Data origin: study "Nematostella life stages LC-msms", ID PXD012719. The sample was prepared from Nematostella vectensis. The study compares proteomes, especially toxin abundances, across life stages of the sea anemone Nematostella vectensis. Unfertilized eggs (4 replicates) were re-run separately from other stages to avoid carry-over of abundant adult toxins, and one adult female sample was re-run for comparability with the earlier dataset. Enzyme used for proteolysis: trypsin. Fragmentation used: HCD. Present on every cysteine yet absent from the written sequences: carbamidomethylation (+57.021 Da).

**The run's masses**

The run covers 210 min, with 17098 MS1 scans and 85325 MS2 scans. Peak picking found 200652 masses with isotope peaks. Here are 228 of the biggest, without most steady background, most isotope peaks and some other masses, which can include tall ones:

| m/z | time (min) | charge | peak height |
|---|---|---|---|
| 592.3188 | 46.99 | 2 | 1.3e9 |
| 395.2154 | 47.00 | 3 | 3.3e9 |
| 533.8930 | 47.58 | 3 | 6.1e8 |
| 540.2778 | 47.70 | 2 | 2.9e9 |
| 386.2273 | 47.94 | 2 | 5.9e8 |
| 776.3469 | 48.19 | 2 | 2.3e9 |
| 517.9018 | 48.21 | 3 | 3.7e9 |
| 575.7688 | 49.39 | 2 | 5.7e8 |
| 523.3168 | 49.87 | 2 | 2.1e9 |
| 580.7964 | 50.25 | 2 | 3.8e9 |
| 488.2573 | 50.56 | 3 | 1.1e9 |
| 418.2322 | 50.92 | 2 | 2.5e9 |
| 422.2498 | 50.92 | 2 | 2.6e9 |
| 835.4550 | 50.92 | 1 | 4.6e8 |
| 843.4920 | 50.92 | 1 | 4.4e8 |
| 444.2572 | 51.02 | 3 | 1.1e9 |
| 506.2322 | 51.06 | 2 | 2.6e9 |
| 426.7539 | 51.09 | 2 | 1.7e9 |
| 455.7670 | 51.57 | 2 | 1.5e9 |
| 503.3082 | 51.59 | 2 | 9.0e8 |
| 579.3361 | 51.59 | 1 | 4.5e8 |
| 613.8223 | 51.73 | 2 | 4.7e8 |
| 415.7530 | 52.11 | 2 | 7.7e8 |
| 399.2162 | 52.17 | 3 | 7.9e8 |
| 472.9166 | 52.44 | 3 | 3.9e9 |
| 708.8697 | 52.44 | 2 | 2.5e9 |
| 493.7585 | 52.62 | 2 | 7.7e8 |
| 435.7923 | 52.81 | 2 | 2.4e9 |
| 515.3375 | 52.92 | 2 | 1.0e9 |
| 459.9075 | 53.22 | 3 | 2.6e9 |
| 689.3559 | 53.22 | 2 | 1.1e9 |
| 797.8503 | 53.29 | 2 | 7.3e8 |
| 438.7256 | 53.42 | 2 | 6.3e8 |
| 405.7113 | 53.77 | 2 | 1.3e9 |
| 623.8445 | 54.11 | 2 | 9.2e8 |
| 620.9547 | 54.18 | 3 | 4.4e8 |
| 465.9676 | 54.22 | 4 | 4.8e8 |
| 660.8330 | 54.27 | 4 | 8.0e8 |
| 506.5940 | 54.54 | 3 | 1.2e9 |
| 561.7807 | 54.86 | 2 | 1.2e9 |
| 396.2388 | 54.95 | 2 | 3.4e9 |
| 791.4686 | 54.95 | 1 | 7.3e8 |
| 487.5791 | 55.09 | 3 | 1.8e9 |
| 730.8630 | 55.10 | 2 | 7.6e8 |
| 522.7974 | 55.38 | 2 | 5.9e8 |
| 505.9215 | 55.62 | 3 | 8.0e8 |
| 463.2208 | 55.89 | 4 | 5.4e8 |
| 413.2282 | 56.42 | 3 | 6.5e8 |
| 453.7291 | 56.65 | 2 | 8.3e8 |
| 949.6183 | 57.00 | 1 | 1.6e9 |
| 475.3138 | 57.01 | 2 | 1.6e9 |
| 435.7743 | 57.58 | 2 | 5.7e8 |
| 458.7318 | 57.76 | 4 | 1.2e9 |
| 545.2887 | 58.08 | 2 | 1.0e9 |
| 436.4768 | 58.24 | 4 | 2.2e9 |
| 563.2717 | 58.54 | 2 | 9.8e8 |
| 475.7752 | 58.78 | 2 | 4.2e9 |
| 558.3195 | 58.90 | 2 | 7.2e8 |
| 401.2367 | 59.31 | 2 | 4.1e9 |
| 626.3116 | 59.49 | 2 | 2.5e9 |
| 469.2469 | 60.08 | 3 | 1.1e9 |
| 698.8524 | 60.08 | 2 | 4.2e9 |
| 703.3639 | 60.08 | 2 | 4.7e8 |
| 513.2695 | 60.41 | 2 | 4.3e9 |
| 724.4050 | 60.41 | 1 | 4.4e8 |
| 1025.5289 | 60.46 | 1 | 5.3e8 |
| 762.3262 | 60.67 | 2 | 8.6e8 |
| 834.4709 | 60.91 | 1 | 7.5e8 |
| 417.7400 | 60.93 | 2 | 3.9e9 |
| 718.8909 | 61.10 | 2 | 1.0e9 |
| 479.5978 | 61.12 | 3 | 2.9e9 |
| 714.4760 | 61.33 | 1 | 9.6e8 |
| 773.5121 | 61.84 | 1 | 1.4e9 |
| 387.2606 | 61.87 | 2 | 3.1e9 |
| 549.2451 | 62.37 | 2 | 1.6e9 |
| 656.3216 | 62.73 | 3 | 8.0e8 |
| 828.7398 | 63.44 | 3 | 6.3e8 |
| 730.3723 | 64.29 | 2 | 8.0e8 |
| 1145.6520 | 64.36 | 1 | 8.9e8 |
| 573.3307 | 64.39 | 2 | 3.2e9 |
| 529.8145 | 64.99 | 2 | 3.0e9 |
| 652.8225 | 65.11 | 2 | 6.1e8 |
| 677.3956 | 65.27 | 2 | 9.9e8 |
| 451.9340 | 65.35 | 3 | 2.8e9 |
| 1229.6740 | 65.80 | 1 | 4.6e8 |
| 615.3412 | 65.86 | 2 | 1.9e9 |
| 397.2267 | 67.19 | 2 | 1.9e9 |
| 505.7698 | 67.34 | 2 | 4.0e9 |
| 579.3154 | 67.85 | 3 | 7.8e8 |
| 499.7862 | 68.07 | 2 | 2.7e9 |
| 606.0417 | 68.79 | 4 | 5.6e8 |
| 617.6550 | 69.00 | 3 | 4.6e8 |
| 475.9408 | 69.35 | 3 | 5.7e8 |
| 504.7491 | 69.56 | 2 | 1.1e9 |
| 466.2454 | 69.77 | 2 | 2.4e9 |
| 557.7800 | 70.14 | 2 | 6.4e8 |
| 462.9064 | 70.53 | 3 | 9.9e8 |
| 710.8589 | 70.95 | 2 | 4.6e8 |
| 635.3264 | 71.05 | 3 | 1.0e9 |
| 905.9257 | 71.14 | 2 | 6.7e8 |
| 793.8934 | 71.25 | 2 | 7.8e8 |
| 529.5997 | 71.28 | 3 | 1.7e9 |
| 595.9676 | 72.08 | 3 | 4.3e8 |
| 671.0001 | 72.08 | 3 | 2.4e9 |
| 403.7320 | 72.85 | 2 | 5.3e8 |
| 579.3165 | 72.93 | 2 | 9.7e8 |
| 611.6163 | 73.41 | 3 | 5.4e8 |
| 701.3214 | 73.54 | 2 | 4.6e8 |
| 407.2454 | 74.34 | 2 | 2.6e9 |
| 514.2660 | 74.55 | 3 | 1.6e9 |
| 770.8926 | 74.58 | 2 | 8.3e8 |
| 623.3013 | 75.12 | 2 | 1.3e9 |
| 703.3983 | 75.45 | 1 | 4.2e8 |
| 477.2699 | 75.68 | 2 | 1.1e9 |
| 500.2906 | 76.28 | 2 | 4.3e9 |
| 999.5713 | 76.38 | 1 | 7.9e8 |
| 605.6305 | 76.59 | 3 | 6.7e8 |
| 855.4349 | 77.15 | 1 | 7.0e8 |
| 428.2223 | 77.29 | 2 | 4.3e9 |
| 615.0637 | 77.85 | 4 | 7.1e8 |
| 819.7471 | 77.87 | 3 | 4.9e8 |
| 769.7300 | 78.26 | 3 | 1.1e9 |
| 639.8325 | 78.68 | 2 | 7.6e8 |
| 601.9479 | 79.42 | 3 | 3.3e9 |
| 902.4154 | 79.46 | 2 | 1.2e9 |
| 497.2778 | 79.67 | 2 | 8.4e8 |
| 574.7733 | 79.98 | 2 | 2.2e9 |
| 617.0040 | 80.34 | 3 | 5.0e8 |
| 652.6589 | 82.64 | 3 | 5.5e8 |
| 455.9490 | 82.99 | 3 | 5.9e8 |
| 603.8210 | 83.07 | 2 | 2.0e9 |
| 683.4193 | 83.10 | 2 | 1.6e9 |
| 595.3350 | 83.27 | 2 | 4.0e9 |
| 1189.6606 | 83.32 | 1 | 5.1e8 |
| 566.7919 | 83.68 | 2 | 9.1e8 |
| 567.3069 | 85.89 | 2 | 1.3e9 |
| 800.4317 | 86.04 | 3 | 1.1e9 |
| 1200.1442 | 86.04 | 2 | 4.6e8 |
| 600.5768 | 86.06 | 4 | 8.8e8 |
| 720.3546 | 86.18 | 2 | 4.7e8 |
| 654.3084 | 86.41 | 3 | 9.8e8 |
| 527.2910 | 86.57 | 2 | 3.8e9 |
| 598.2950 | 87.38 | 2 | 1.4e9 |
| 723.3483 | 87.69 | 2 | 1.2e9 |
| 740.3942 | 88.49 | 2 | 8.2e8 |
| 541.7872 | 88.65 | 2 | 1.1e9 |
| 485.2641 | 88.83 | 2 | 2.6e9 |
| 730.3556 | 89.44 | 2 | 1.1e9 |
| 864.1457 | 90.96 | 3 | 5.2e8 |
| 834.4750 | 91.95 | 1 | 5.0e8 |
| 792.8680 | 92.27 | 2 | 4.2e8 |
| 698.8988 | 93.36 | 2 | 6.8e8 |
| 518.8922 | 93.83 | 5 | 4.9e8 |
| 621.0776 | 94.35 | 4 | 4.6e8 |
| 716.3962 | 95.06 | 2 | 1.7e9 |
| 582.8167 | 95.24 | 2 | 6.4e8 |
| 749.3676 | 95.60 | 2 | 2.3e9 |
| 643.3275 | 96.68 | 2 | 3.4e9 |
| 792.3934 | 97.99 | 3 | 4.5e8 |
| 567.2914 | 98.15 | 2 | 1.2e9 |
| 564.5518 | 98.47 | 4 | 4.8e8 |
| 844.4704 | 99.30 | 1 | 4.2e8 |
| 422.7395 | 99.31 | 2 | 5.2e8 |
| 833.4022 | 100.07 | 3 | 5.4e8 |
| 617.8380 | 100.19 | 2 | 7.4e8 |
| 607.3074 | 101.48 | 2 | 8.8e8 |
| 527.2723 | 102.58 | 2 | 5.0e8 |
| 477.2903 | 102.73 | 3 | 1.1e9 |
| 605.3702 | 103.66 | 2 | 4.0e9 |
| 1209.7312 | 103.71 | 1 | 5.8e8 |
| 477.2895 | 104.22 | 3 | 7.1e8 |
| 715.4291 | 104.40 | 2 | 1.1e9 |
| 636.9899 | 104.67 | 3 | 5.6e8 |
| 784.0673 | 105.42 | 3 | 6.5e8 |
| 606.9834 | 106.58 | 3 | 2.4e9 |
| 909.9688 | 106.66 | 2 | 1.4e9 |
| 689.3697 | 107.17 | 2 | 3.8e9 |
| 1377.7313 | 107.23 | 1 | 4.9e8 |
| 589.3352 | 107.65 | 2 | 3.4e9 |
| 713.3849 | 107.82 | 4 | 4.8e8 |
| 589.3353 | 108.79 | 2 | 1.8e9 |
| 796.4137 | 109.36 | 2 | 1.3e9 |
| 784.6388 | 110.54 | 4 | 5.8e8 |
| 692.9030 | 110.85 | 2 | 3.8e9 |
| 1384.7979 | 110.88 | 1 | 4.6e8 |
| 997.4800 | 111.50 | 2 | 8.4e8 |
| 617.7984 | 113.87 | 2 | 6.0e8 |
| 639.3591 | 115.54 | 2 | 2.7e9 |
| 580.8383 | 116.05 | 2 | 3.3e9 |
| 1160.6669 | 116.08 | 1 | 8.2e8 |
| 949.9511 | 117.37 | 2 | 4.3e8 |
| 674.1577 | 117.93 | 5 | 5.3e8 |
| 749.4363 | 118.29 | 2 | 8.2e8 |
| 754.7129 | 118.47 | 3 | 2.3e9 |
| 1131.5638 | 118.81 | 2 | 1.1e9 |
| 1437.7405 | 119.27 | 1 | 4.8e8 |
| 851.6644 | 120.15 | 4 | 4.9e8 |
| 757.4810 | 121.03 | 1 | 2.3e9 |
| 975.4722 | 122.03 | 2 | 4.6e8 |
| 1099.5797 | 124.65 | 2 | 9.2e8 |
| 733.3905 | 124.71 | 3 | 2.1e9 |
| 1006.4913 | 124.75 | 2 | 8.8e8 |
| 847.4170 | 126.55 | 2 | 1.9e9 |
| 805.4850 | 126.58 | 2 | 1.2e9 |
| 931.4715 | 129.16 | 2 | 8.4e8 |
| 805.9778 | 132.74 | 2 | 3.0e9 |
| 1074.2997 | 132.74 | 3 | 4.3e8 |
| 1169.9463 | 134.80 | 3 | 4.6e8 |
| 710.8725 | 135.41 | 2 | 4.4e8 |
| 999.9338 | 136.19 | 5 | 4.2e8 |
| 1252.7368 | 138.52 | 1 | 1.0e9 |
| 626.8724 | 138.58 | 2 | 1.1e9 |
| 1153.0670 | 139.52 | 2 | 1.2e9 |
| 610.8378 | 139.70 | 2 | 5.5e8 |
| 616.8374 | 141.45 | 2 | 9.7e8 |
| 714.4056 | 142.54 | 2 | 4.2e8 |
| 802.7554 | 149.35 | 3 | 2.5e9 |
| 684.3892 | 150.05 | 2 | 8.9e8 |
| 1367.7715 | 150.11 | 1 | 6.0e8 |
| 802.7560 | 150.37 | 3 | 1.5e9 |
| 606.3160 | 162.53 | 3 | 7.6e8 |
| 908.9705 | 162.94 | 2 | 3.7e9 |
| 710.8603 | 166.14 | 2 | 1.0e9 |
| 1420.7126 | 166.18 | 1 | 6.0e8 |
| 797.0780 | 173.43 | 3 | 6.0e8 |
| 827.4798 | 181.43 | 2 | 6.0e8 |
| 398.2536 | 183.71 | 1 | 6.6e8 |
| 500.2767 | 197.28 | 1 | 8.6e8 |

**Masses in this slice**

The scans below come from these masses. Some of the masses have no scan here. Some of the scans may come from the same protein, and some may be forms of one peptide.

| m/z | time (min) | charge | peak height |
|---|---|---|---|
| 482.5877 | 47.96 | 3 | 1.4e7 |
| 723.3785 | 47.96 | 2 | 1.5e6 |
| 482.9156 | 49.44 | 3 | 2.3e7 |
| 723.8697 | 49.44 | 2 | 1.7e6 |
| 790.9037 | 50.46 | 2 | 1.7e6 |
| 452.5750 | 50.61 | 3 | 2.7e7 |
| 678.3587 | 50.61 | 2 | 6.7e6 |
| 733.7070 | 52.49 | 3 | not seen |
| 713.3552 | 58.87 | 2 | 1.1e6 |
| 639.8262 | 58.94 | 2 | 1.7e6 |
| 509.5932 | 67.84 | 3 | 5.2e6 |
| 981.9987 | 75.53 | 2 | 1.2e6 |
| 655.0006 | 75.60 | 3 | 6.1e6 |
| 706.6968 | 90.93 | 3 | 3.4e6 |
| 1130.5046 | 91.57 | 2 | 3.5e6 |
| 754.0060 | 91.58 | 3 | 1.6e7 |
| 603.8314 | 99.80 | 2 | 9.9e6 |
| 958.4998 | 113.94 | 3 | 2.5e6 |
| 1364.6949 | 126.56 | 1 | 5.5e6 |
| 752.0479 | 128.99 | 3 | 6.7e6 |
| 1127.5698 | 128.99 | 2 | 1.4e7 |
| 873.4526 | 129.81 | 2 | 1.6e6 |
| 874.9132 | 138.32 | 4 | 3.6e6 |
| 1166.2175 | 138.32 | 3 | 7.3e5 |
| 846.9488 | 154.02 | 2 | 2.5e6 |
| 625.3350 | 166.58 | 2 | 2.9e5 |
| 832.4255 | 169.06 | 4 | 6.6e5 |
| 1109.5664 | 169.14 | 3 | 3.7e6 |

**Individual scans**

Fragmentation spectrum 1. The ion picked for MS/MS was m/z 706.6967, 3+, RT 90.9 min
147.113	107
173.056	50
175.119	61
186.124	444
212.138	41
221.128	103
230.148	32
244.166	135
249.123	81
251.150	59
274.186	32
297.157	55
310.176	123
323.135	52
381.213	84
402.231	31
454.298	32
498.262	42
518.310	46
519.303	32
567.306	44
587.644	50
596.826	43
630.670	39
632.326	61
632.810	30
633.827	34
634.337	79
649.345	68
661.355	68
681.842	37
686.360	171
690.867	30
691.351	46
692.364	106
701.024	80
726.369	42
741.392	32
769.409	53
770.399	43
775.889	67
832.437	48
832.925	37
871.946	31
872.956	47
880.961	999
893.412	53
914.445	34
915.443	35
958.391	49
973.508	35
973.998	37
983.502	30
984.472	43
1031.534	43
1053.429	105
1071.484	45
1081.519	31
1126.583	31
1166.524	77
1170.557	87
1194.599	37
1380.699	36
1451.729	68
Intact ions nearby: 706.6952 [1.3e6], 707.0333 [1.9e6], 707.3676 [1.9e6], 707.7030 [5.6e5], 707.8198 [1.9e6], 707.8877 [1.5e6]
Ions assigned: y15(2+) at 880.961; y2 at 310.176; y1 at 147.113; y3 at 381.213; prec-17(3+) at 701.024; y17(3+) at 649.345; y11(2+) at 661.355; y13(2+) at 775.889; y15(3+) at 587.644; b1 at 173.056; y14(2+) at 832.437; y5 at 567.306; y10(2+) at 596.826; y17(2+) at 973.508; y15-18(2+) at 871.946
Candidates, best first:
#1 (+43.01)-EGKPLNDEERNLLSVAYK, 85%

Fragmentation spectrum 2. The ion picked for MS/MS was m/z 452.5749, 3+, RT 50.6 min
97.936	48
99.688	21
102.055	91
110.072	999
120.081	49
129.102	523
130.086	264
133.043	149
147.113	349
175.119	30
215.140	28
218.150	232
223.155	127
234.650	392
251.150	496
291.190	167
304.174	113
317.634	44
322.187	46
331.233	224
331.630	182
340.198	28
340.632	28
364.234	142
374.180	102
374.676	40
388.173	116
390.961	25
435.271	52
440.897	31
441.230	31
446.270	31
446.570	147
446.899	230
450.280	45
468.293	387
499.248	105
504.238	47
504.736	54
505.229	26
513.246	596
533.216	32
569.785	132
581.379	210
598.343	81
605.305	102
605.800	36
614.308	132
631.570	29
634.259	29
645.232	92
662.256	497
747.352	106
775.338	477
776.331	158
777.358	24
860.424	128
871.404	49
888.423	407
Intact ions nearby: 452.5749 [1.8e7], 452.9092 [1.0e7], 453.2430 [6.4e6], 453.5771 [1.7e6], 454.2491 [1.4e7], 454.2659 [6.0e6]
Ions assigned: immonium H at 110.072; b8(2+) at 513.246; y1-18 at 129.102; b5 at 662.256; int. IH at 251.150; b6 at 775.338; b7 at 888.423; y4(2+) at 234.650; y4 at 468.293; y1 at 147.113; y1-17 at 130.086; y2 at 218.150; prec-17(3+) at 446.899; y3 at 331.233; y5 at 581.379; b5(2+) at 331.630; y5(2+) at 291.190; a1 at 133.043; prec-18(3+) at 446.570; int. LIH at 364.234; b9(2+) at 569.785; a7 at 860.424; int. IH-28 at 223.155; b6(2+) at 388.173; b10(2+) at 605.305; b5-17 at 645.232; immonium E at 102.055; y10(2+) at 598.343; b8-17(2+) at 504.736; int. IHLA at 435.271; b7-17 at 871.404; b8-18(2+) at 504.238; int. HLA at 322.187; y4-18 at 450.280; b4 at 533.216; a5 at 634.259
Candidates, best first:
#1 CSREELIHLAK, 99%

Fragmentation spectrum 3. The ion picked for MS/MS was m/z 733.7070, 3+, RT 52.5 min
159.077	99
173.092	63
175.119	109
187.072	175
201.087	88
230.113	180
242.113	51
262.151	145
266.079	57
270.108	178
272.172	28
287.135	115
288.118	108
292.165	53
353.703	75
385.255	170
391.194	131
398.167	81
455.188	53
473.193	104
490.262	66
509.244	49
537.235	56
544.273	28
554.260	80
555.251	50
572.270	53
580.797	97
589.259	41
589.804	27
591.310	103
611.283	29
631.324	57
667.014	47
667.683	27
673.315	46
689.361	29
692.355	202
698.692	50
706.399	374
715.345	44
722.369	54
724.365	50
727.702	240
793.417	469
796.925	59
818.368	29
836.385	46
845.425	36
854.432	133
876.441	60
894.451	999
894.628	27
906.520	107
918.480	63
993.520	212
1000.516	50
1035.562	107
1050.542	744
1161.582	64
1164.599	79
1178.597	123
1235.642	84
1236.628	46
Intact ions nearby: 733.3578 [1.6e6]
Ions assigned: y6 at 706.399; prec-18(3+) at 727.702; int. ASA at 230.113; y3 at 385.255; y16(2+) at 854.432; y1 at 175.119; y8 at 906.520; y9 at 1035.562; b2 at 201.087; y11 at 1235.642; y10 at 1164.599; y6(2+) at 353.703; a2 at 173.092; y17(2+) at 918.480; y15(2+) at 796.925; b10-18(2+) at 509.244; y18(3+) at 667.014; b8 at 836.385; b5-18 at 589.259; y16-18(2+) at 845.425; y6-17 at 689.361; b8-18 at 818.368
Candidates, best first:
#1 EAYKDASAKAEELSPSHPIR, 99%

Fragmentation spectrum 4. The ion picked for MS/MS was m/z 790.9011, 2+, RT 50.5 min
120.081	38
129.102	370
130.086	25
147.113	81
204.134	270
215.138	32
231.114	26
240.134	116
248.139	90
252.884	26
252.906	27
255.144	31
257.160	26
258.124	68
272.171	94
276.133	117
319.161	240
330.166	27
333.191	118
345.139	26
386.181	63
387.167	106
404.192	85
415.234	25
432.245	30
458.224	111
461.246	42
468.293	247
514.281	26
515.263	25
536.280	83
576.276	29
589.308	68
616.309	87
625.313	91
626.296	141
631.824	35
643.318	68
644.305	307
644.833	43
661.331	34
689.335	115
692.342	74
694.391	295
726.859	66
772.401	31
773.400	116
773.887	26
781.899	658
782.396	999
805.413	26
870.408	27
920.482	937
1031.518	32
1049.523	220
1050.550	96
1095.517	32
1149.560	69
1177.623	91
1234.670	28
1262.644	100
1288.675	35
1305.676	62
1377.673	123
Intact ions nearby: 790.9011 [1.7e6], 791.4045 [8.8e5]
Ions assigned: prec-17(2+) at 782.396; prec-18(2+) at 781.899; y1-18 at 129.102; y2 at 204.134; y3 at 319.161; b11 at 1377.673; b11(2+) at 689.335; int. ITNE at 458.224; b10 at 1262.644; y1 at 147.113; b5 at 692.342; b9 at 1149.560; y12(2+) at 726.859; b10(2+) at 631.824; y4 at 432.245; int. DIT at 330.166; b6 at 805.413; int. TNE at 345.139; y1-17 at 130.086
Candidates, best first:
#1 KYREDITNELN(+0.98)GK, 99%

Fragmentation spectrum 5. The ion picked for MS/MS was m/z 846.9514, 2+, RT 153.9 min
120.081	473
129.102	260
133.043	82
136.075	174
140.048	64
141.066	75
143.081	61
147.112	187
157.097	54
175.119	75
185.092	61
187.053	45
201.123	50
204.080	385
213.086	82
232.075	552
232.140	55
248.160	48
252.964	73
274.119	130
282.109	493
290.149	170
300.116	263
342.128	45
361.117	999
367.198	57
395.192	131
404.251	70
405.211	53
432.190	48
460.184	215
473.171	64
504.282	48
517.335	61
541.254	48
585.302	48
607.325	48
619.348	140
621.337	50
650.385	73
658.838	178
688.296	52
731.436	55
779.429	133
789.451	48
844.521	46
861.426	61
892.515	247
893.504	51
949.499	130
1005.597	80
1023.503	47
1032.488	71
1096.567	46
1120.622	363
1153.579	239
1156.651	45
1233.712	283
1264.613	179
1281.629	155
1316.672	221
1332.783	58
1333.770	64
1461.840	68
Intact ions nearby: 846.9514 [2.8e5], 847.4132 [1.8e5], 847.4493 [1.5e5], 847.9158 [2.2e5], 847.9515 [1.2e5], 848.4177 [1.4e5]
Ions assigned: b3 at 361.117; b2 at 232.075; a2 at 204.080; y9 at 1120.622; y10 at 1233.712; y1-18 at 129.102; y7 at 892.515; b4 at 460.184; y1 at 147.112; immonium Y at 136.075; y6 at 779.429; a1 at 133.043; y8 at 1005.597; y5 at 650.385; y11 at 1332.783; b6 at 688.296; int. NYLL at 504.282; a4 at 432.190
Candidates, best first:
#1 CAEVLDILENYLLK, 99%
Probably co-isolated: DPSIQGFCGIVEIMK/2 at m/z 847.41, with b2 at 213.086; b3 at 300.116; y5 at 619.348; y7 at 789.451; y10 at 1153.579; y11 at 1281.629

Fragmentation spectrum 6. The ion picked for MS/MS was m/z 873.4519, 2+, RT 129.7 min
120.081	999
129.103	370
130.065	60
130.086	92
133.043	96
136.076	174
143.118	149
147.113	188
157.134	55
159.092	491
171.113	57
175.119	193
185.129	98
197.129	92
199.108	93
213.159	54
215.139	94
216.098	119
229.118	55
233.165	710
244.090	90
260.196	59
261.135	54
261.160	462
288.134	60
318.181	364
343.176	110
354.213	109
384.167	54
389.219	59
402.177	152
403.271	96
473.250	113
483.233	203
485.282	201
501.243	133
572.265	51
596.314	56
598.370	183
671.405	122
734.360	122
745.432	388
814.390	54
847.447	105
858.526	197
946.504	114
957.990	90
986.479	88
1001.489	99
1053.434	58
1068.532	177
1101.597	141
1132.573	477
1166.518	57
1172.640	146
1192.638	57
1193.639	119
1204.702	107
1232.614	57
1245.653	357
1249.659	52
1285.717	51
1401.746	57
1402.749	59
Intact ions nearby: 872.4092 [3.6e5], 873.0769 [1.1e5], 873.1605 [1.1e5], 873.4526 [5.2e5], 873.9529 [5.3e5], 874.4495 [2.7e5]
Ions assigned: immonium W at 159.092; y10 at 1132.573; y1-18 at 129.103; y11 at 1245.653; b5-18 at 483.233; y1 at 147.113; b4 at 402.177; b5 at 501.243; y6 at 734.360; y8 at 946.504; a5 at 473.250; int. WGV at 343.176; y7 at 847.447; y1-17 at 130.086; y2 at 260.196; y13+i at 1402.749; y13 at 1401.746; b6-18 at 596.314; b4-18 at 384.167
Candidates, best first:
#1 GTWGVIGEVLTEEDLK, 99%

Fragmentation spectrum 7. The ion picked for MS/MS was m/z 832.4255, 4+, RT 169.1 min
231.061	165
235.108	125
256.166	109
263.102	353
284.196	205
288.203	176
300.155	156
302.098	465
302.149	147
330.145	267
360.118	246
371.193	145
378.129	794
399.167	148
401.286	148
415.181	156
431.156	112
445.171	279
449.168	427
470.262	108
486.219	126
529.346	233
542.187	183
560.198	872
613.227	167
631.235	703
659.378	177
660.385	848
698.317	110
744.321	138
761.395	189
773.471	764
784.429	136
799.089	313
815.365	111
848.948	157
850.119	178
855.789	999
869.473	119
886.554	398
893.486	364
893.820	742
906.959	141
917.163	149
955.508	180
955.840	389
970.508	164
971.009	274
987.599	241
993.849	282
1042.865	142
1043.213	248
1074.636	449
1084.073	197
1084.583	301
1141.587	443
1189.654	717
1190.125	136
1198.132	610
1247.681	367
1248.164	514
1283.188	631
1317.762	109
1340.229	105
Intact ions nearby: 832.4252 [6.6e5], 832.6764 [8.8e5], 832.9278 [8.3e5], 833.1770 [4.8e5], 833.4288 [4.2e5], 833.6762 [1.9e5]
Ions assigned: y22(3+) at 855.789; b5-18 at 560.198; y5 at 660.385; int. FDD at 378.129; y6 at 773.471; y23(3+)+i at 893.820; y10 at 1189.654; b6-18 at 631.235; y22(2+) at 1283.188; y20(2+) at 1198.132; int. DDA at 302.098; y9 at 1074.636; y19(2+) at 1141.587; int. AFDD at 449.168; y7 at 886.554; y25(3+)+i at 955.840; y23(3+) at 893.486; int. FD at 263.102; y20(3+) at 799.089; y18(2+)+i at 1084.583; y26(3+) at 993.849; b4-18 at 445.171; y16(2+)+i at 971.009; b3-18 at 330.145; y8 at 987.599; y4 at 529.346; int. IAV at 284.196; y18(2+) at 1084.073; y19(3+) at 761.395; y25(3+) at 955.508; y11(2+) at 659.378; y2 at 288.203; int. DD at 231.061; y16(2+) at 970.508; y14(2+) at 848.948; int. DAI at 300.155; int. DDAI at 415.181; y24(3+) at 917.163; y3 at 401.286; int. DAIA at 371.193; y27(3+) at 1042.865; b7-18 at 744.321; y13(2+) at 784.429; int. FD-28 at 235.108; b8-18 at 815.365; y11 at 1317.762; int. AIA at 256.166
Candidates, best first:
#1 EAFDDAIAVLDNLKDESYKDSTLIMQLLR, 99%

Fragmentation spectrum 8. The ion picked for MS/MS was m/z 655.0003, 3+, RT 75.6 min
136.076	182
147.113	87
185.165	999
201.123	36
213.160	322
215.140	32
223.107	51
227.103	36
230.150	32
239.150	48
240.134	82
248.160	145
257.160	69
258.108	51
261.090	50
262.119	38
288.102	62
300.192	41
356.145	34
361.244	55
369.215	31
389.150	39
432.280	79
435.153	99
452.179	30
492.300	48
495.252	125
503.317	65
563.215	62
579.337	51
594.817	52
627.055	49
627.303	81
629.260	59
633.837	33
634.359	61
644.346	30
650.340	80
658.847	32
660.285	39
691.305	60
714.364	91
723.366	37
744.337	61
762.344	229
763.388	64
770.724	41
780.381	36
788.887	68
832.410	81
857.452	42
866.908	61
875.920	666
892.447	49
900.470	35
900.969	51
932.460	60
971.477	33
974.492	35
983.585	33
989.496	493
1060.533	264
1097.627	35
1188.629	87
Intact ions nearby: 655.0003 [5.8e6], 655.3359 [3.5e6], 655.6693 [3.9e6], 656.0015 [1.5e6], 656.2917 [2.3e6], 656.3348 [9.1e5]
Ions assigned: a2 at 185.165; y16(2+) at 875.920; y9 at 989.496; b2 at 213.160; y10 at 1060.533; y2 at 248.160; y9(2+) at 495.252; int. SSME at 435.153; y13-18(2+) at 714.364; y11 at 1188.629; y1 at 147.113; y15(2+) at 832.410; y12-17(2+) at 650.340; y4 at 432.280; int. QK at 257.160; y14(2+) at 788.887; y5 at 503.317; y6 at 634.359; y16-18(2+) at 866.908; y17(2+) at 932.460; int. PEEMAA at 629.260; y3 at 361.244; y11(2+) at 594.817; int. EQ at 258.108; int. ME at 261.090; y8 at 892.447; b3 at 300.192; int. MEQ at 389.150; y13(2+) at 723.366; int. IS at 201.123; int. PE at 227.103; y14-17(2+) at 780.381; b9 at 974.492; int. PEE at 356.145; y9-18 at 971.477; y2-18 at 230.150; y12(2+) at 658.847; int. LT at 215.140; b4-18 at 369.215
Candidates, best first:
#1 VISSMEQKAPEEMAALTK, 99%

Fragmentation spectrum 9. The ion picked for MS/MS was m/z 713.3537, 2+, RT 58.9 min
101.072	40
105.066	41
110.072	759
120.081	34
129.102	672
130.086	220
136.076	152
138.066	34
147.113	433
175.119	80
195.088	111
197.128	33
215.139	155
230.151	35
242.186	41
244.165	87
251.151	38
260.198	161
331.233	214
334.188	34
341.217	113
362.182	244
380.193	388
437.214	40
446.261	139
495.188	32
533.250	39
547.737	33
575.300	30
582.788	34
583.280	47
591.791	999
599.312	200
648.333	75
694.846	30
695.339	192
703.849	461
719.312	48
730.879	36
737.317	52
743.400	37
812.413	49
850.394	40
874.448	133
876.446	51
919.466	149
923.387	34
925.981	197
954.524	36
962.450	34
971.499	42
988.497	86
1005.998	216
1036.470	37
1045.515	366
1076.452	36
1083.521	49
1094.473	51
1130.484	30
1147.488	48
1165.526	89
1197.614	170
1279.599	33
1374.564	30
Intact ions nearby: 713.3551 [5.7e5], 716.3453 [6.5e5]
Ions assigned: y11(2+) at 591.791; immonium H at 110.072; y1-18 at 129.102; prec-18(2+) at 703.849; y1 at 147.113; b3 at 380.193; y10 at 1045.515; b3-18 at 362.182; y1-17 at 130.086; y3 at 331.233; y2 at 260.198; a2 at 215.139; y4 at 446.261; y8 at 874.448; int. HG at 195.088; b11 at 1165.526; y9 at 988.497; y12(2+) at 648.333; b7 at 737.317; b10 at 1094.473; b7-18 at 719.312; b11-18 at 1147.488; y11-17(2+) at 583.280; y2-18 at 242.186; b4 at 437.214; b8 at 850.394; b5-18 at 533.250; int. LH at 251.151; b10-18 at 1076.452; y11-18(2+) at 582.788; b10(2+) at 547.737; y5 at 575.300
Candidates, best first:
#1 ELHGNGELEDALK as its M+1 isotope, 99%

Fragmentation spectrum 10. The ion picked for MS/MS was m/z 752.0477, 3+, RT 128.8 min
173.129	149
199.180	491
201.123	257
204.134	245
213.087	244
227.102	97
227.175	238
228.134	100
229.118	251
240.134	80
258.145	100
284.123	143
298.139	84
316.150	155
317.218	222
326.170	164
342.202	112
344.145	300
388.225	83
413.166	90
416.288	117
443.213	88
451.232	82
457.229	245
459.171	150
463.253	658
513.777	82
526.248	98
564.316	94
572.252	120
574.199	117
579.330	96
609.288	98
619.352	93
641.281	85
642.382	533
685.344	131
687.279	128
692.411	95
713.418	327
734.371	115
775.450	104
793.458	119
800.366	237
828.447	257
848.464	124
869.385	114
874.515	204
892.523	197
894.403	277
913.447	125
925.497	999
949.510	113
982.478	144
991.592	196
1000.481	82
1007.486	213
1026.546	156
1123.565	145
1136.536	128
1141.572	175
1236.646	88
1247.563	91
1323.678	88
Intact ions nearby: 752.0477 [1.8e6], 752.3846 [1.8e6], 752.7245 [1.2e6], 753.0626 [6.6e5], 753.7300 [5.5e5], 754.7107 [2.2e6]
Ions assigned: y9 at 925.497; y9(2+) at 463.253; y6 at 642.382; a2 at 199.180; y7 at 713.418; int. LDD at 344.145; y8 at 828.447; int. LS at 201.123; int. LD at 229.118; b4 at 457.229; y2 at 204.134; int. PD at 213.087; b2 at 227.175; b7 at 800.366; y3 at 317.218; y11 at 1141.572; int. PEV at 326.170; y10 at 1026.546; int. DLS at 316.150; int. DDLD at 459.171; int. LS-28 at 173.129; y11-18 at 1123.565; b9-18 at 982.478; int. PDA at 284.123; b6 at 685.344; b8 at 913.447; y4 at 416.288; b3 at 342.202; int. PDAPEV at 609.288; int. PE at 227.102; int. DAPE at 413.166; y13-18 at 1323.678; y12-18 at 1236.646; int. APE at 298.139; y10(2+) at 513.777; b9 at 1000.481
Candidates, best first:
#1 LLDDLDDLSLDTPDAPEVLGK, 99%

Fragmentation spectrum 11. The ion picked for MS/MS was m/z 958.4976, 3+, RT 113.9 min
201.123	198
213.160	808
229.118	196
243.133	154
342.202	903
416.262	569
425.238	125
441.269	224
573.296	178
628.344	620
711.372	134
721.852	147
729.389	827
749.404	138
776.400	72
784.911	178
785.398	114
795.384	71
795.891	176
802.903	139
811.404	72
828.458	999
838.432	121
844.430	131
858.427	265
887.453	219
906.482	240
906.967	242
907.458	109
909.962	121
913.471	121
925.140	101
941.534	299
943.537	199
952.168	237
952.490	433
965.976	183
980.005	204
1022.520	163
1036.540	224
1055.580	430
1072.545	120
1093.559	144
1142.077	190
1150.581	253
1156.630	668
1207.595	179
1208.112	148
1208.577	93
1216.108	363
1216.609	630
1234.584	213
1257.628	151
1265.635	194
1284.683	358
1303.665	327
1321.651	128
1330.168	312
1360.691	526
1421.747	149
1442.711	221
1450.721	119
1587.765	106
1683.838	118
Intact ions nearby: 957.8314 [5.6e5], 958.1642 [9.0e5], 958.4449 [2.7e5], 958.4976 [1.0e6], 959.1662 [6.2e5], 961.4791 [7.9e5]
Ions assigned: y7 at 828.458; b3 at 342.202; y6 at 729.389; b2 at 213.160; y10 at 1156.630; y20(2+)+i at 1216.609; y5 at 628.344; y3 at 416.262; y9 at 1055.580; y20(2+) at 1216.108; y11 at 1284.683; b11 at 1303.665; y22(2+) at 1330.168; y8 at 941.534; b14(2+) at 858.427; y19(2+) at 1150.581; y15(2+) at 906.482; prec-17(3+) at 952.168; b4 at 441.269; y17(2+) at 1036.540; y16(2+) at 980.005; int. VT at 201.123; int. EV at 229.118; y21(2+) at 1265.635; y19-17(2+) at 1142.077; b16(2+) at 965.976; y20-17(2+) at 1207.595; y13(2+) at 784.911; b17(2+) at 1022.520; int. IE at 243.133; y12 at 1421.747; y18(2+) at 1093.559; y12(2+) at 711.372; y22-17(2+) at 1321.651; b8 at 913.471; b12 at 1450.721; y14 at 1683.838; b13-18(2+) at 785.398; y13-17(2+) at 776.400
Candidates, best first:
#1 VIEVMNNLFKDFHQTNIVTPDQIR as its M+2 isotope, 99%

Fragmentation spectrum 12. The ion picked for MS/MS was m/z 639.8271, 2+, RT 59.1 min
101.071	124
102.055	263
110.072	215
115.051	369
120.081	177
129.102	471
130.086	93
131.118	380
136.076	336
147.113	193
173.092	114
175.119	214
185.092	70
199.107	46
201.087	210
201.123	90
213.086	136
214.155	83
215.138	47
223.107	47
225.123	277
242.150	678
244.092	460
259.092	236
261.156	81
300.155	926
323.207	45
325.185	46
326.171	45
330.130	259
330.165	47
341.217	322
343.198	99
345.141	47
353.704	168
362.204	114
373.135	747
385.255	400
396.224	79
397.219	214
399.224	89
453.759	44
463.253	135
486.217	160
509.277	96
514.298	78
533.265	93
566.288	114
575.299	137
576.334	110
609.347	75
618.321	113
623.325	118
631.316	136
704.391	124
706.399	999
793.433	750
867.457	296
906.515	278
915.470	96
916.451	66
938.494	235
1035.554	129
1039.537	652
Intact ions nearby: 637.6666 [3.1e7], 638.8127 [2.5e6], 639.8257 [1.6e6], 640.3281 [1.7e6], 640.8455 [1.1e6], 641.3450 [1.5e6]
Compared with scan 3, the neutral mass is about 920.46 Da lighter. Shared peaks include scan 3's y1, y3, y6, y6(2+), y8 and y9.
Ions assigned: y6 at 706.399; y7 at 793.433; b3 at 373.135; b2 at 244.092; y3 at 385.255; b1 at 115.051; y8 at 906.515; immonium E at 102.055; immonium H at 110.072; y7(2+) at 397.219; y1 at 175.119; y6(2+) at 353.704; b4 at 486.217; prec-17(2+) at 631.316; y9 at 1035.554; y9-18(2+) at 509.277; y5 at 609.347; a3 at 345.141; int. ELS at 330.165; y8(2+) at 453.759
Candidates, best first:
#1 (+43.01)-AEELSPSHPIR, 85%

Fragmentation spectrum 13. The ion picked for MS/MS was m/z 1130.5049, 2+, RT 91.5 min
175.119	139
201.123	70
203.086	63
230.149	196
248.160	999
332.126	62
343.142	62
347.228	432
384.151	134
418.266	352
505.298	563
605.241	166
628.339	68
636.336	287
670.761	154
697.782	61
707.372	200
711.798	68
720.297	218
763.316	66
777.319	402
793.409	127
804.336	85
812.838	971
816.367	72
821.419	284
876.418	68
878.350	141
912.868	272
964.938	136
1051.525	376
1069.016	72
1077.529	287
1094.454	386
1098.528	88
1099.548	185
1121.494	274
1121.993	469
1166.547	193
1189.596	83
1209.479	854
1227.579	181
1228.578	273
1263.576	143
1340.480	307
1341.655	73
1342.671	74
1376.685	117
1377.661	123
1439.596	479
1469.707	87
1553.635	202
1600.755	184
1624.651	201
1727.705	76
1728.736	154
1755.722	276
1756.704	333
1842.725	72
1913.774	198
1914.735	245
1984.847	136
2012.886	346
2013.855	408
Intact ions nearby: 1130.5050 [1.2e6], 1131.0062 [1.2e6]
Ions assigned: y2 at 248.160; b14(2+) at 812.838; b10 at 1209.479; y5 at 505.298; b12 at 1439.596; prec-17(2+) at 1121.993; y3 at 347.228; b13(2+) at 777.319; b9 at 1094.454; y10 at 1051.525; y4 at 418.266; y6 at 636.336; y8 at 821.419; b15 at 1755.722; prec-18(2+) at 1121.494; b16-18(2+) at 912.868; b12(2+) at 720.297; b13 at 1553.635; b14 at 1624.651; y7 at 707.372; b17 at 1913.774; y2-18 at 230.149; y11 at 1166.547; y14 at 1600.755; b10(2+) at 605.241; b11(2+) at 670.761; y12-18 at 1263.576; b15(2+) at 878.350; y17(2+) at 964.938; b14-17(2+) at 804.336; a15 at 1727.705; b16 at 1842.725; b7 at 816.367; int. VT at 201.123; b12-17(2+) at 711.798; b2 at 203.086; b3 at 332.126
Candidates, best first:
#1 MAEQAERYDDMVNAMSAVTK, 99%

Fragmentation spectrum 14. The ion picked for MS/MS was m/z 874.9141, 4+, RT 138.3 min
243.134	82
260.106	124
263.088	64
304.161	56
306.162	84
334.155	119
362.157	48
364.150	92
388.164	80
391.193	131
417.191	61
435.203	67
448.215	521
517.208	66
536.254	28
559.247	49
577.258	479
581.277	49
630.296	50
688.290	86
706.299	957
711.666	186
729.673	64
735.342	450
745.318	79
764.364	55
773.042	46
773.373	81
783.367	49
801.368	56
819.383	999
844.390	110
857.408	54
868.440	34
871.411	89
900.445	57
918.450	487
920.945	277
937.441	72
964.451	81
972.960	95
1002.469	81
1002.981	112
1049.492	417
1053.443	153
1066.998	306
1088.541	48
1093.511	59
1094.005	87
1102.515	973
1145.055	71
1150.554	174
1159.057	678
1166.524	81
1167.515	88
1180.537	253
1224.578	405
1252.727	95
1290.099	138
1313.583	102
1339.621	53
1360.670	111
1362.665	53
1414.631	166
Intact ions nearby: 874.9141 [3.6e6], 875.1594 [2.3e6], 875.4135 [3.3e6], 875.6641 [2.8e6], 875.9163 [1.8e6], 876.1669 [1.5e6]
Ions assigned: y7 at 819.383; b18(2+) at 1102.515; y6 at 706.299; b19(2+) at 1159.057; y4 at 448.215; y8 at 918.450; y5 at 577.258; b18(3+) at 735.342; y9 at 1049.492; b20(2+) at 1224.578; b17(2+) at 1066.998; b15(2+) at 920.945; y10 at 1180.537; b17(3+) at 711.666; b19-17(2+) at 1150.554; b21(2+) at 1290.099; y3 at 391.193; b2 at 260.106; b7 at 844.390; int. YEA at 364.150; b14(2+) at 871.411; b18-17(2+) at 1094.005; y6-18 at 688.290; int. EL at 243.134; b19(3+)+i at 773.373; b16(2+) at 1002.469; b3 at 388.164; b6 at 745.318; b4 at 517.208; int. MM at 263.088; b18-18(2+) at 1093.511; y8-18 at 900.445; y7-18 at 801.368; y2 at 304.161; b22(2+) at 1339.621; b5 at 630.296; b14(3+) at 581.277; y5-18 at 559.247; int. MMV at 362.157; b19(3+) at 773.042
Candidates, best first:
#1 CVQELDVPHFHHELVYEAIMMVLEEGSER, 99%

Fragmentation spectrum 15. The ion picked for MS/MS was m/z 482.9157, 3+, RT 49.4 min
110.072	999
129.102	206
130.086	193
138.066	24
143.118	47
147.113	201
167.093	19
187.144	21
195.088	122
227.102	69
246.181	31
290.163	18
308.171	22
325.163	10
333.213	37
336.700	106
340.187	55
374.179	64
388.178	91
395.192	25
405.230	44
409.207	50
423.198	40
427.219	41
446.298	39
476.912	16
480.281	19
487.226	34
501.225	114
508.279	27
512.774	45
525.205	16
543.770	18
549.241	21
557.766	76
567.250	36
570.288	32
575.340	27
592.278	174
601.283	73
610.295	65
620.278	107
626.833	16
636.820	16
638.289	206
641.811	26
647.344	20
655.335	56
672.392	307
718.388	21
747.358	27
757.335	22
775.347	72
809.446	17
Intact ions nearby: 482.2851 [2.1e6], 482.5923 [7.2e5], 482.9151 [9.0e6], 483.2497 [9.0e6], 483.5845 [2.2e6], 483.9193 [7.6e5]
Ions assigned: immonium H at 110.072; y6 at 672.392; y1-18 at 129.102; b7 at 638.289; y1 at 147.113; y1-17 at 130.086; b12-18(2+) at 592.278; b2 at 195.088; b10(2+) at 501.225; b7-18 at 620.278; y6(2+) at 336.700; b8(2+) at 388.178; b11(2+) at 557.766; b12(2+) at 601.283; b8 at 775.347; int. PE at 227.102; a7 at 610.295; y13(2+) at 655.335; int. PEL at 340.187; y10(2+) at 512.774; y7(2+) at 405.230; int. PELS at 427.219; b4 at 423.198; y4 at 446.298; y3 at 333.213; b6 at 567.250; y11(2+) at 570.288; y2 at 246.181; y5 at 575.340; b13-18(2+) at 641.811; b3 at 308.171; b8-18 at 757.335; b6-18 at 549.241; a2 at 167.093; b3-18 at 290.163; y7 at 809.446; y12(2+) at 626.833; prec-18(3+) at 476.912
Candidates, best first:
#1 HGIN(+0.98)GSAHPELSVK, 99%

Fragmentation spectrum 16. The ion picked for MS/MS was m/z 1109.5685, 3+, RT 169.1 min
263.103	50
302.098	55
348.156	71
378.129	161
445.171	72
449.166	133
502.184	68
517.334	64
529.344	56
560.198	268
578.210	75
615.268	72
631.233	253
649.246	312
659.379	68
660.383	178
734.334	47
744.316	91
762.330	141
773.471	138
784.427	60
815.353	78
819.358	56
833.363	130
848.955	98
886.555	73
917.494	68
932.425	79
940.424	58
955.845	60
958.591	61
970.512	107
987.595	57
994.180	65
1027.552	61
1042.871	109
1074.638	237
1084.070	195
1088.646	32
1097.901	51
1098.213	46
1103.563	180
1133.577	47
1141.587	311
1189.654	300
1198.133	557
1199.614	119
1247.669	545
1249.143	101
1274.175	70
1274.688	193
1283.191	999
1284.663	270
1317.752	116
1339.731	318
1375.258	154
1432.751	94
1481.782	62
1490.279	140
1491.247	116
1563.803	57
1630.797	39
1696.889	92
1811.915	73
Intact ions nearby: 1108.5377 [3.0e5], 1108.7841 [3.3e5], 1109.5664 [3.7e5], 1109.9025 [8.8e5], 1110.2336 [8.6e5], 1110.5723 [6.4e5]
The same neutral mass as scan 7, at another charge and at about the same time. Shared peaks include scan 7's y13(2+), y14(2+), y16(2+), y18(2+), y19(2+), y20(2+), y22(2+) and y27(3+).
Ions assigned: y22(2+) at 1283.191; y20(2+) at 1198.133; y21(2+) at 1247.669; y23(2+) at 1339.731; b6 at 649.246; y19(2+) at 1141.587; y10 at 1189.654; b5-18 at 560.198; b6-18 at 631.233; y9 at 1074.638; y18(2+) at 1084.070; y22-17(2+) at 1274.688; prec-18(3+) at 1103.563; y5 at 660.383; int. FDD at 378.129; y24(2+) at 1375.258; b7 at 762.330; y26(2+) at 1490.279; y6 at 773.471; int. AFDD at 449.166; b8 at 833.363; y11 at 1317.752; y27(3+) at 1042.871; y16(2+) at 970.512; y14(2+) at 848.955; y25(2+) at 1432.751; y14 at 1696.889; b7-18 at 744.316; b9 at 932.425; b8-18 at 815.353; b5 at 578.210; y15 at 1811.915; y7 at 886.555; b4-18 at 445.171; b3 at 348.156; y22-18(2+) at 1274.175; y11(2+) at 659.379; y26-17(2+) at 1481.782; y13(2+) at 784.427; y8 at 987.595; y27(2+) at 1563.803; y4 at 529.344; int. DDA at 302.098; int. FD at 263.103; a7 at 734.334; b15 at 1630.797
Candidates, best first:
#1 EAFDDAIAVLDNLKDESYKDSTLIMQLLR, 99%

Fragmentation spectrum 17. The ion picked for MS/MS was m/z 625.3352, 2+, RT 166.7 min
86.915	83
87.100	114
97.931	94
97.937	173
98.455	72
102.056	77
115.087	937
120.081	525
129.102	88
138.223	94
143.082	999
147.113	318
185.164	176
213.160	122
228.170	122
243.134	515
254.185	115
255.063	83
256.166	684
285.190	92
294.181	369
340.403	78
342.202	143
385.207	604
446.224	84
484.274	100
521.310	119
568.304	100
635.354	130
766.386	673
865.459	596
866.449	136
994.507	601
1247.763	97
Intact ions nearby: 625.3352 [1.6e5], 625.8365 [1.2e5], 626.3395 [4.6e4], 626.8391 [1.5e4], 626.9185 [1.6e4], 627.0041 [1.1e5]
Ions assigned: b1 at 143.082; a1 at 115.087; b2 at 256.166; y6 at 766.386; b3 at 385.207; y8 at 994.507; y7 at 865.459; immonium F at 120.081; int. IE at 243.134; y2 at 294.181; y1 at 147.113; int. IEV at 342.202; y5 at 635.354; a2 at 228.170; y4 at 521.310; b4 at 484.274; y1-18 at 129.102; immonium E at 102.056
Candidates, best first:
#1 (+43.01)-VIEVMNNLFK, 90%

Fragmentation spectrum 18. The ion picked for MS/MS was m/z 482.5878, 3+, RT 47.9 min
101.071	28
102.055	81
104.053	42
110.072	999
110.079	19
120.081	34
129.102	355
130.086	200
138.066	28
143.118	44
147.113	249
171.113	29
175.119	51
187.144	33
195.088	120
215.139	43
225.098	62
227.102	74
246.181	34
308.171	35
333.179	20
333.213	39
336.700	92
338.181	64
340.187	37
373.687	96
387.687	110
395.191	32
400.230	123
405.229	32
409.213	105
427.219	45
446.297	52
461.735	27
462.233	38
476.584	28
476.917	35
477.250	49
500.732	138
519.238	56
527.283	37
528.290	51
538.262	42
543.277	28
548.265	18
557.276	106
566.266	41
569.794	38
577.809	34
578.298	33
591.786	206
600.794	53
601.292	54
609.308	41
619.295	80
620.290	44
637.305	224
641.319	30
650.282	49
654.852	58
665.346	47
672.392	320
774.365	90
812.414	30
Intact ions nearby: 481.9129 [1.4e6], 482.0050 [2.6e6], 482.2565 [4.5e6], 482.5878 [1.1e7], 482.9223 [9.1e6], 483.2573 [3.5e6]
Relative to scan 15, this peptide measures about 0.98 Da lighter. Shared peaks include that scan's b3, y1, y2, y3, y4, y6, y6(2+) and y7(2+). Moved by the same mass, divided by the ion's charge: scan 15's b6 to 566.266, b7 to 637.305, b8 to 774.365, b8(2+) to 387.687, b10(2+) to 500.732.
Ions assigned: immonium H at 110.072; y1-18 at 129.102; y6 at 672.392; y1 at 147.113; b7 at 637.305; b12-18(2+) at 591.786; y1-17 at 130.086; b10(2+) at 500.732; b2 at 195.088; b8(2+) at 387.687; b11(2+) at 557.276; y6(2+) at 336.700; b8 at 774.365; immonium E at 102.055; b7-18 at 619.295; int. PE at 227.102; y13(2+) at 654.852; b12(2+)+i at 601.292; b12(2+) at 600.794; y4 at 446.297; prec-17(3+)+i at 477.250; int. PELS at 427.219; int. GI-28 at 143.118; y4-17(2+) at 215.139; a7 at 609.308; b6 at 566.266; y3 at 333.213; y11(2+) at 569.794; int. PEL at 340.187; prec-17(3+) at 476.917; b3 at 308.171; y2 at 246.181; y7(2+) at 405.229; b13-18(2+) at 641.319; int. GI at 171.113; prec-18(3+) at 476.584
Candidates, best first:
#1 HGINGSAHPELSVK, 99%
Probably co-isolated: KVKDDNATIQFHQPQR/4 at m/z 482.01, with y1 at 175.119; y3 at 400.230; y4 at 528.290; y5 at 665.346; y6 at 812.414

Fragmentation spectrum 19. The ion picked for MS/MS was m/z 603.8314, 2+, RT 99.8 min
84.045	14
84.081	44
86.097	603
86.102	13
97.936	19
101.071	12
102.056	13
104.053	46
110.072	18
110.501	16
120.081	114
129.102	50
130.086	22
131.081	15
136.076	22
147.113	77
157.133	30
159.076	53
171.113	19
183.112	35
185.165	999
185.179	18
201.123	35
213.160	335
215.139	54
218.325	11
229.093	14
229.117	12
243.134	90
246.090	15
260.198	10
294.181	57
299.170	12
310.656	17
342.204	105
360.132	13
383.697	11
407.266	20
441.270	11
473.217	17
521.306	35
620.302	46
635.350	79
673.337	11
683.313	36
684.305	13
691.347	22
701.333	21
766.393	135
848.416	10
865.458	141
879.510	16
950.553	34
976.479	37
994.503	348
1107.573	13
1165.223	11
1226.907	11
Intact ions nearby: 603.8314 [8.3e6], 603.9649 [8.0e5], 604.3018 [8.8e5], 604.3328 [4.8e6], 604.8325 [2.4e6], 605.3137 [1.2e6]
Compared with scan 17, this peptide measures about 43.01 Da lighter. Shared peaks include that scan's y1, y2, y4, y5, y6, y7 and y8. Shifted by that mass: that scan's b2 to 213.160, b3 to 342.204, b4 to 441.270.
Ions assigned: a2 at 185.165; immonium L/I at 86.097; y8 at 994.503; b2 at 213.160; y7 at 865.458; y6 at 766.393; immonium F at 120.081; b3 at 342.204; int. IE at 243.134; y5 at 635.350; y1 at 147.113; y2 at 294.181; int. IE-28 at 215.139; y1-18 at 129.102; immonium M at 104.053; immonium K-17 at 84.081; y8-18 at 976.479; int. EV-28 at 201.123; y4 at 521.306; y1-17 at 130.086; y3 at 407.266; int. MNNL at 473.217; int. MN at 246.090; immonium E-18 at 84.045; int. NN at 229.093; y9 at 1107.573; immonium E at 102.056; int. MNN at 360.132; int. EV at 229.117; y6(2+) at 383.697; b4 at 441.270
Candidates, best first:
#1 VIEVMNNLFK, 99%

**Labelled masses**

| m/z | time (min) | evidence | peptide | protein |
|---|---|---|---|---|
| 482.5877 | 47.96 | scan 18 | HGINGSAHPELSVK | Programmed cell death protein 4 (A7SMV1) |
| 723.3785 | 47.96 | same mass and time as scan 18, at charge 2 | HGINGSAHPELSVK | Programmed cell death protein 4 (A7SMV1) |
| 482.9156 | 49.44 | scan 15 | HGIN(+0.98)GSAHPELSVK | Programmed cell death protein 4 (A7SMV1) |
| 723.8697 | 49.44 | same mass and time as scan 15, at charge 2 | HGIN(+0.98)GSAHPELSVK | Programmed cell death protein 4 (A7SMV1) |
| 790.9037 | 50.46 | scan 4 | KYREDITNELN(+0.98)GK | 14-3-3 domain-containing protein (A7S252) |
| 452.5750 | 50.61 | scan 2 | CSREELIHLAK | 14-3-3 domain-containing protein (A7S252) |
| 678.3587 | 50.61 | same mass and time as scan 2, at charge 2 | CSREELIHLAK | 14-3-3 domain-containing protein (A7S252) |
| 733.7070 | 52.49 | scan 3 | EAYKDASAKAEELSPSHPIR | 14-3-3 domain-containing protein (A7S252) |
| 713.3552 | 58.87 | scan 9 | ELHGNGELEDALK as its M+1 isotope | Thioredoxin domain-containing protein (A7RQK5) |
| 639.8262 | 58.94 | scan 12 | (+43.01)-AEELSPSHPIR | 14-3-3 domain-containing protein (A7S252) |
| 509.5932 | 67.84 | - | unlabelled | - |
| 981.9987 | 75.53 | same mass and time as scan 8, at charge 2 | VISSMEQKAPEEMAALTK | 14-3-3 domain-containing protein (A7S252) |
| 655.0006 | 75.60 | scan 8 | VISSMEQKAPEEMAALTK | 14-3-3 domain-containing protein (A7S252) |
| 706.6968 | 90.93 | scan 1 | (+43.01)-EGKPLNDEERNLLSVAYK | 14-3-3 domain-containing protein (A7S252) |
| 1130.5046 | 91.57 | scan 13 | MAEQAERYDDMVNAMSAVTK | 14-3-3 domain-containing protein (A7S252) |
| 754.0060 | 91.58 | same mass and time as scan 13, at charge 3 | MAEQAERYDDMVNAMSAVTK | 14-3-3 domain-containing protein (A7S252) |
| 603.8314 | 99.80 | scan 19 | VIEVMNNLFK | Programmed cell death protein 4 (A7SMV1) |
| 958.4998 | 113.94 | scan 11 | VIEVMNNLFKDFHQTNIVTPDQIR as its M+2 isotope | Programmed cell death protein 4 (A7SMV1) |
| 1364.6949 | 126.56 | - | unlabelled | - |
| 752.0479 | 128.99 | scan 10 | LLDDLDDLSLDTPDAPEVLGK | Programmed cell death protein 4 (A7SMV1) |
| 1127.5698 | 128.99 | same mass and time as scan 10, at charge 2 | LLDDLDDLSLDTPDAPEVLGK | Programmed cell death protein 4 (A7SMV1) |
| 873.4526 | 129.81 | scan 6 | GTWGVIGEVLTEEDLK | Programmed cell death protein 4 (A7SMV1) |
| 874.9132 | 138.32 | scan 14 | CVQELDVPHFHHELVYEAIMMVLEEGSER | Programmed cell death protein 4 (A7SMV1) |
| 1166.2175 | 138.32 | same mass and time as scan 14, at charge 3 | CVQELDVPHFHHELVYEAIMMVLEEGSER | Programmed cell death protein 4 (A7SMV1) |
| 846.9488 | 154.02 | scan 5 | CAEVLDILENYLLK | 14-3-3 domain-containing protein (A7S252) |
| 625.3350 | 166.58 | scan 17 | (+43.01)-VIEVMNNLFK | Programmed cell death protein 4 (A7SMV1) |
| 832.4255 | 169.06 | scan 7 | EAFDDAIAVLDNLKDESYKDSTLIMQLLR | 14-3-3 domain-containing protein (A7S252) |
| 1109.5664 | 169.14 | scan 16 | EAFDDAIAVLDNLKDESYKDSTLIMQLLR | 14-3-3 domain-containing protein (A7S252) |

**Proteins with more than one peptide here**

- Scans 1, 2, 3, 4, 5, 7, 8, 12, 13 and 16: 9 peptides of 14-3-3 domain-containing protein (NEMVEDRAFT_v1g165473, A7S252). These scans cover residues 9-57, 69-113, 156-175 and 202-230 of its 248 residues.
- Scans 6, 10, 11, 14, 15, 17, 18 and 19: 6 peptides of Programmed cell death protein 4 (NEMVEDRAFT_v1g233387, A7SMV1). These scans cover residues 52-65, 93-108, 220-240 and 327-379 of its 443 residues.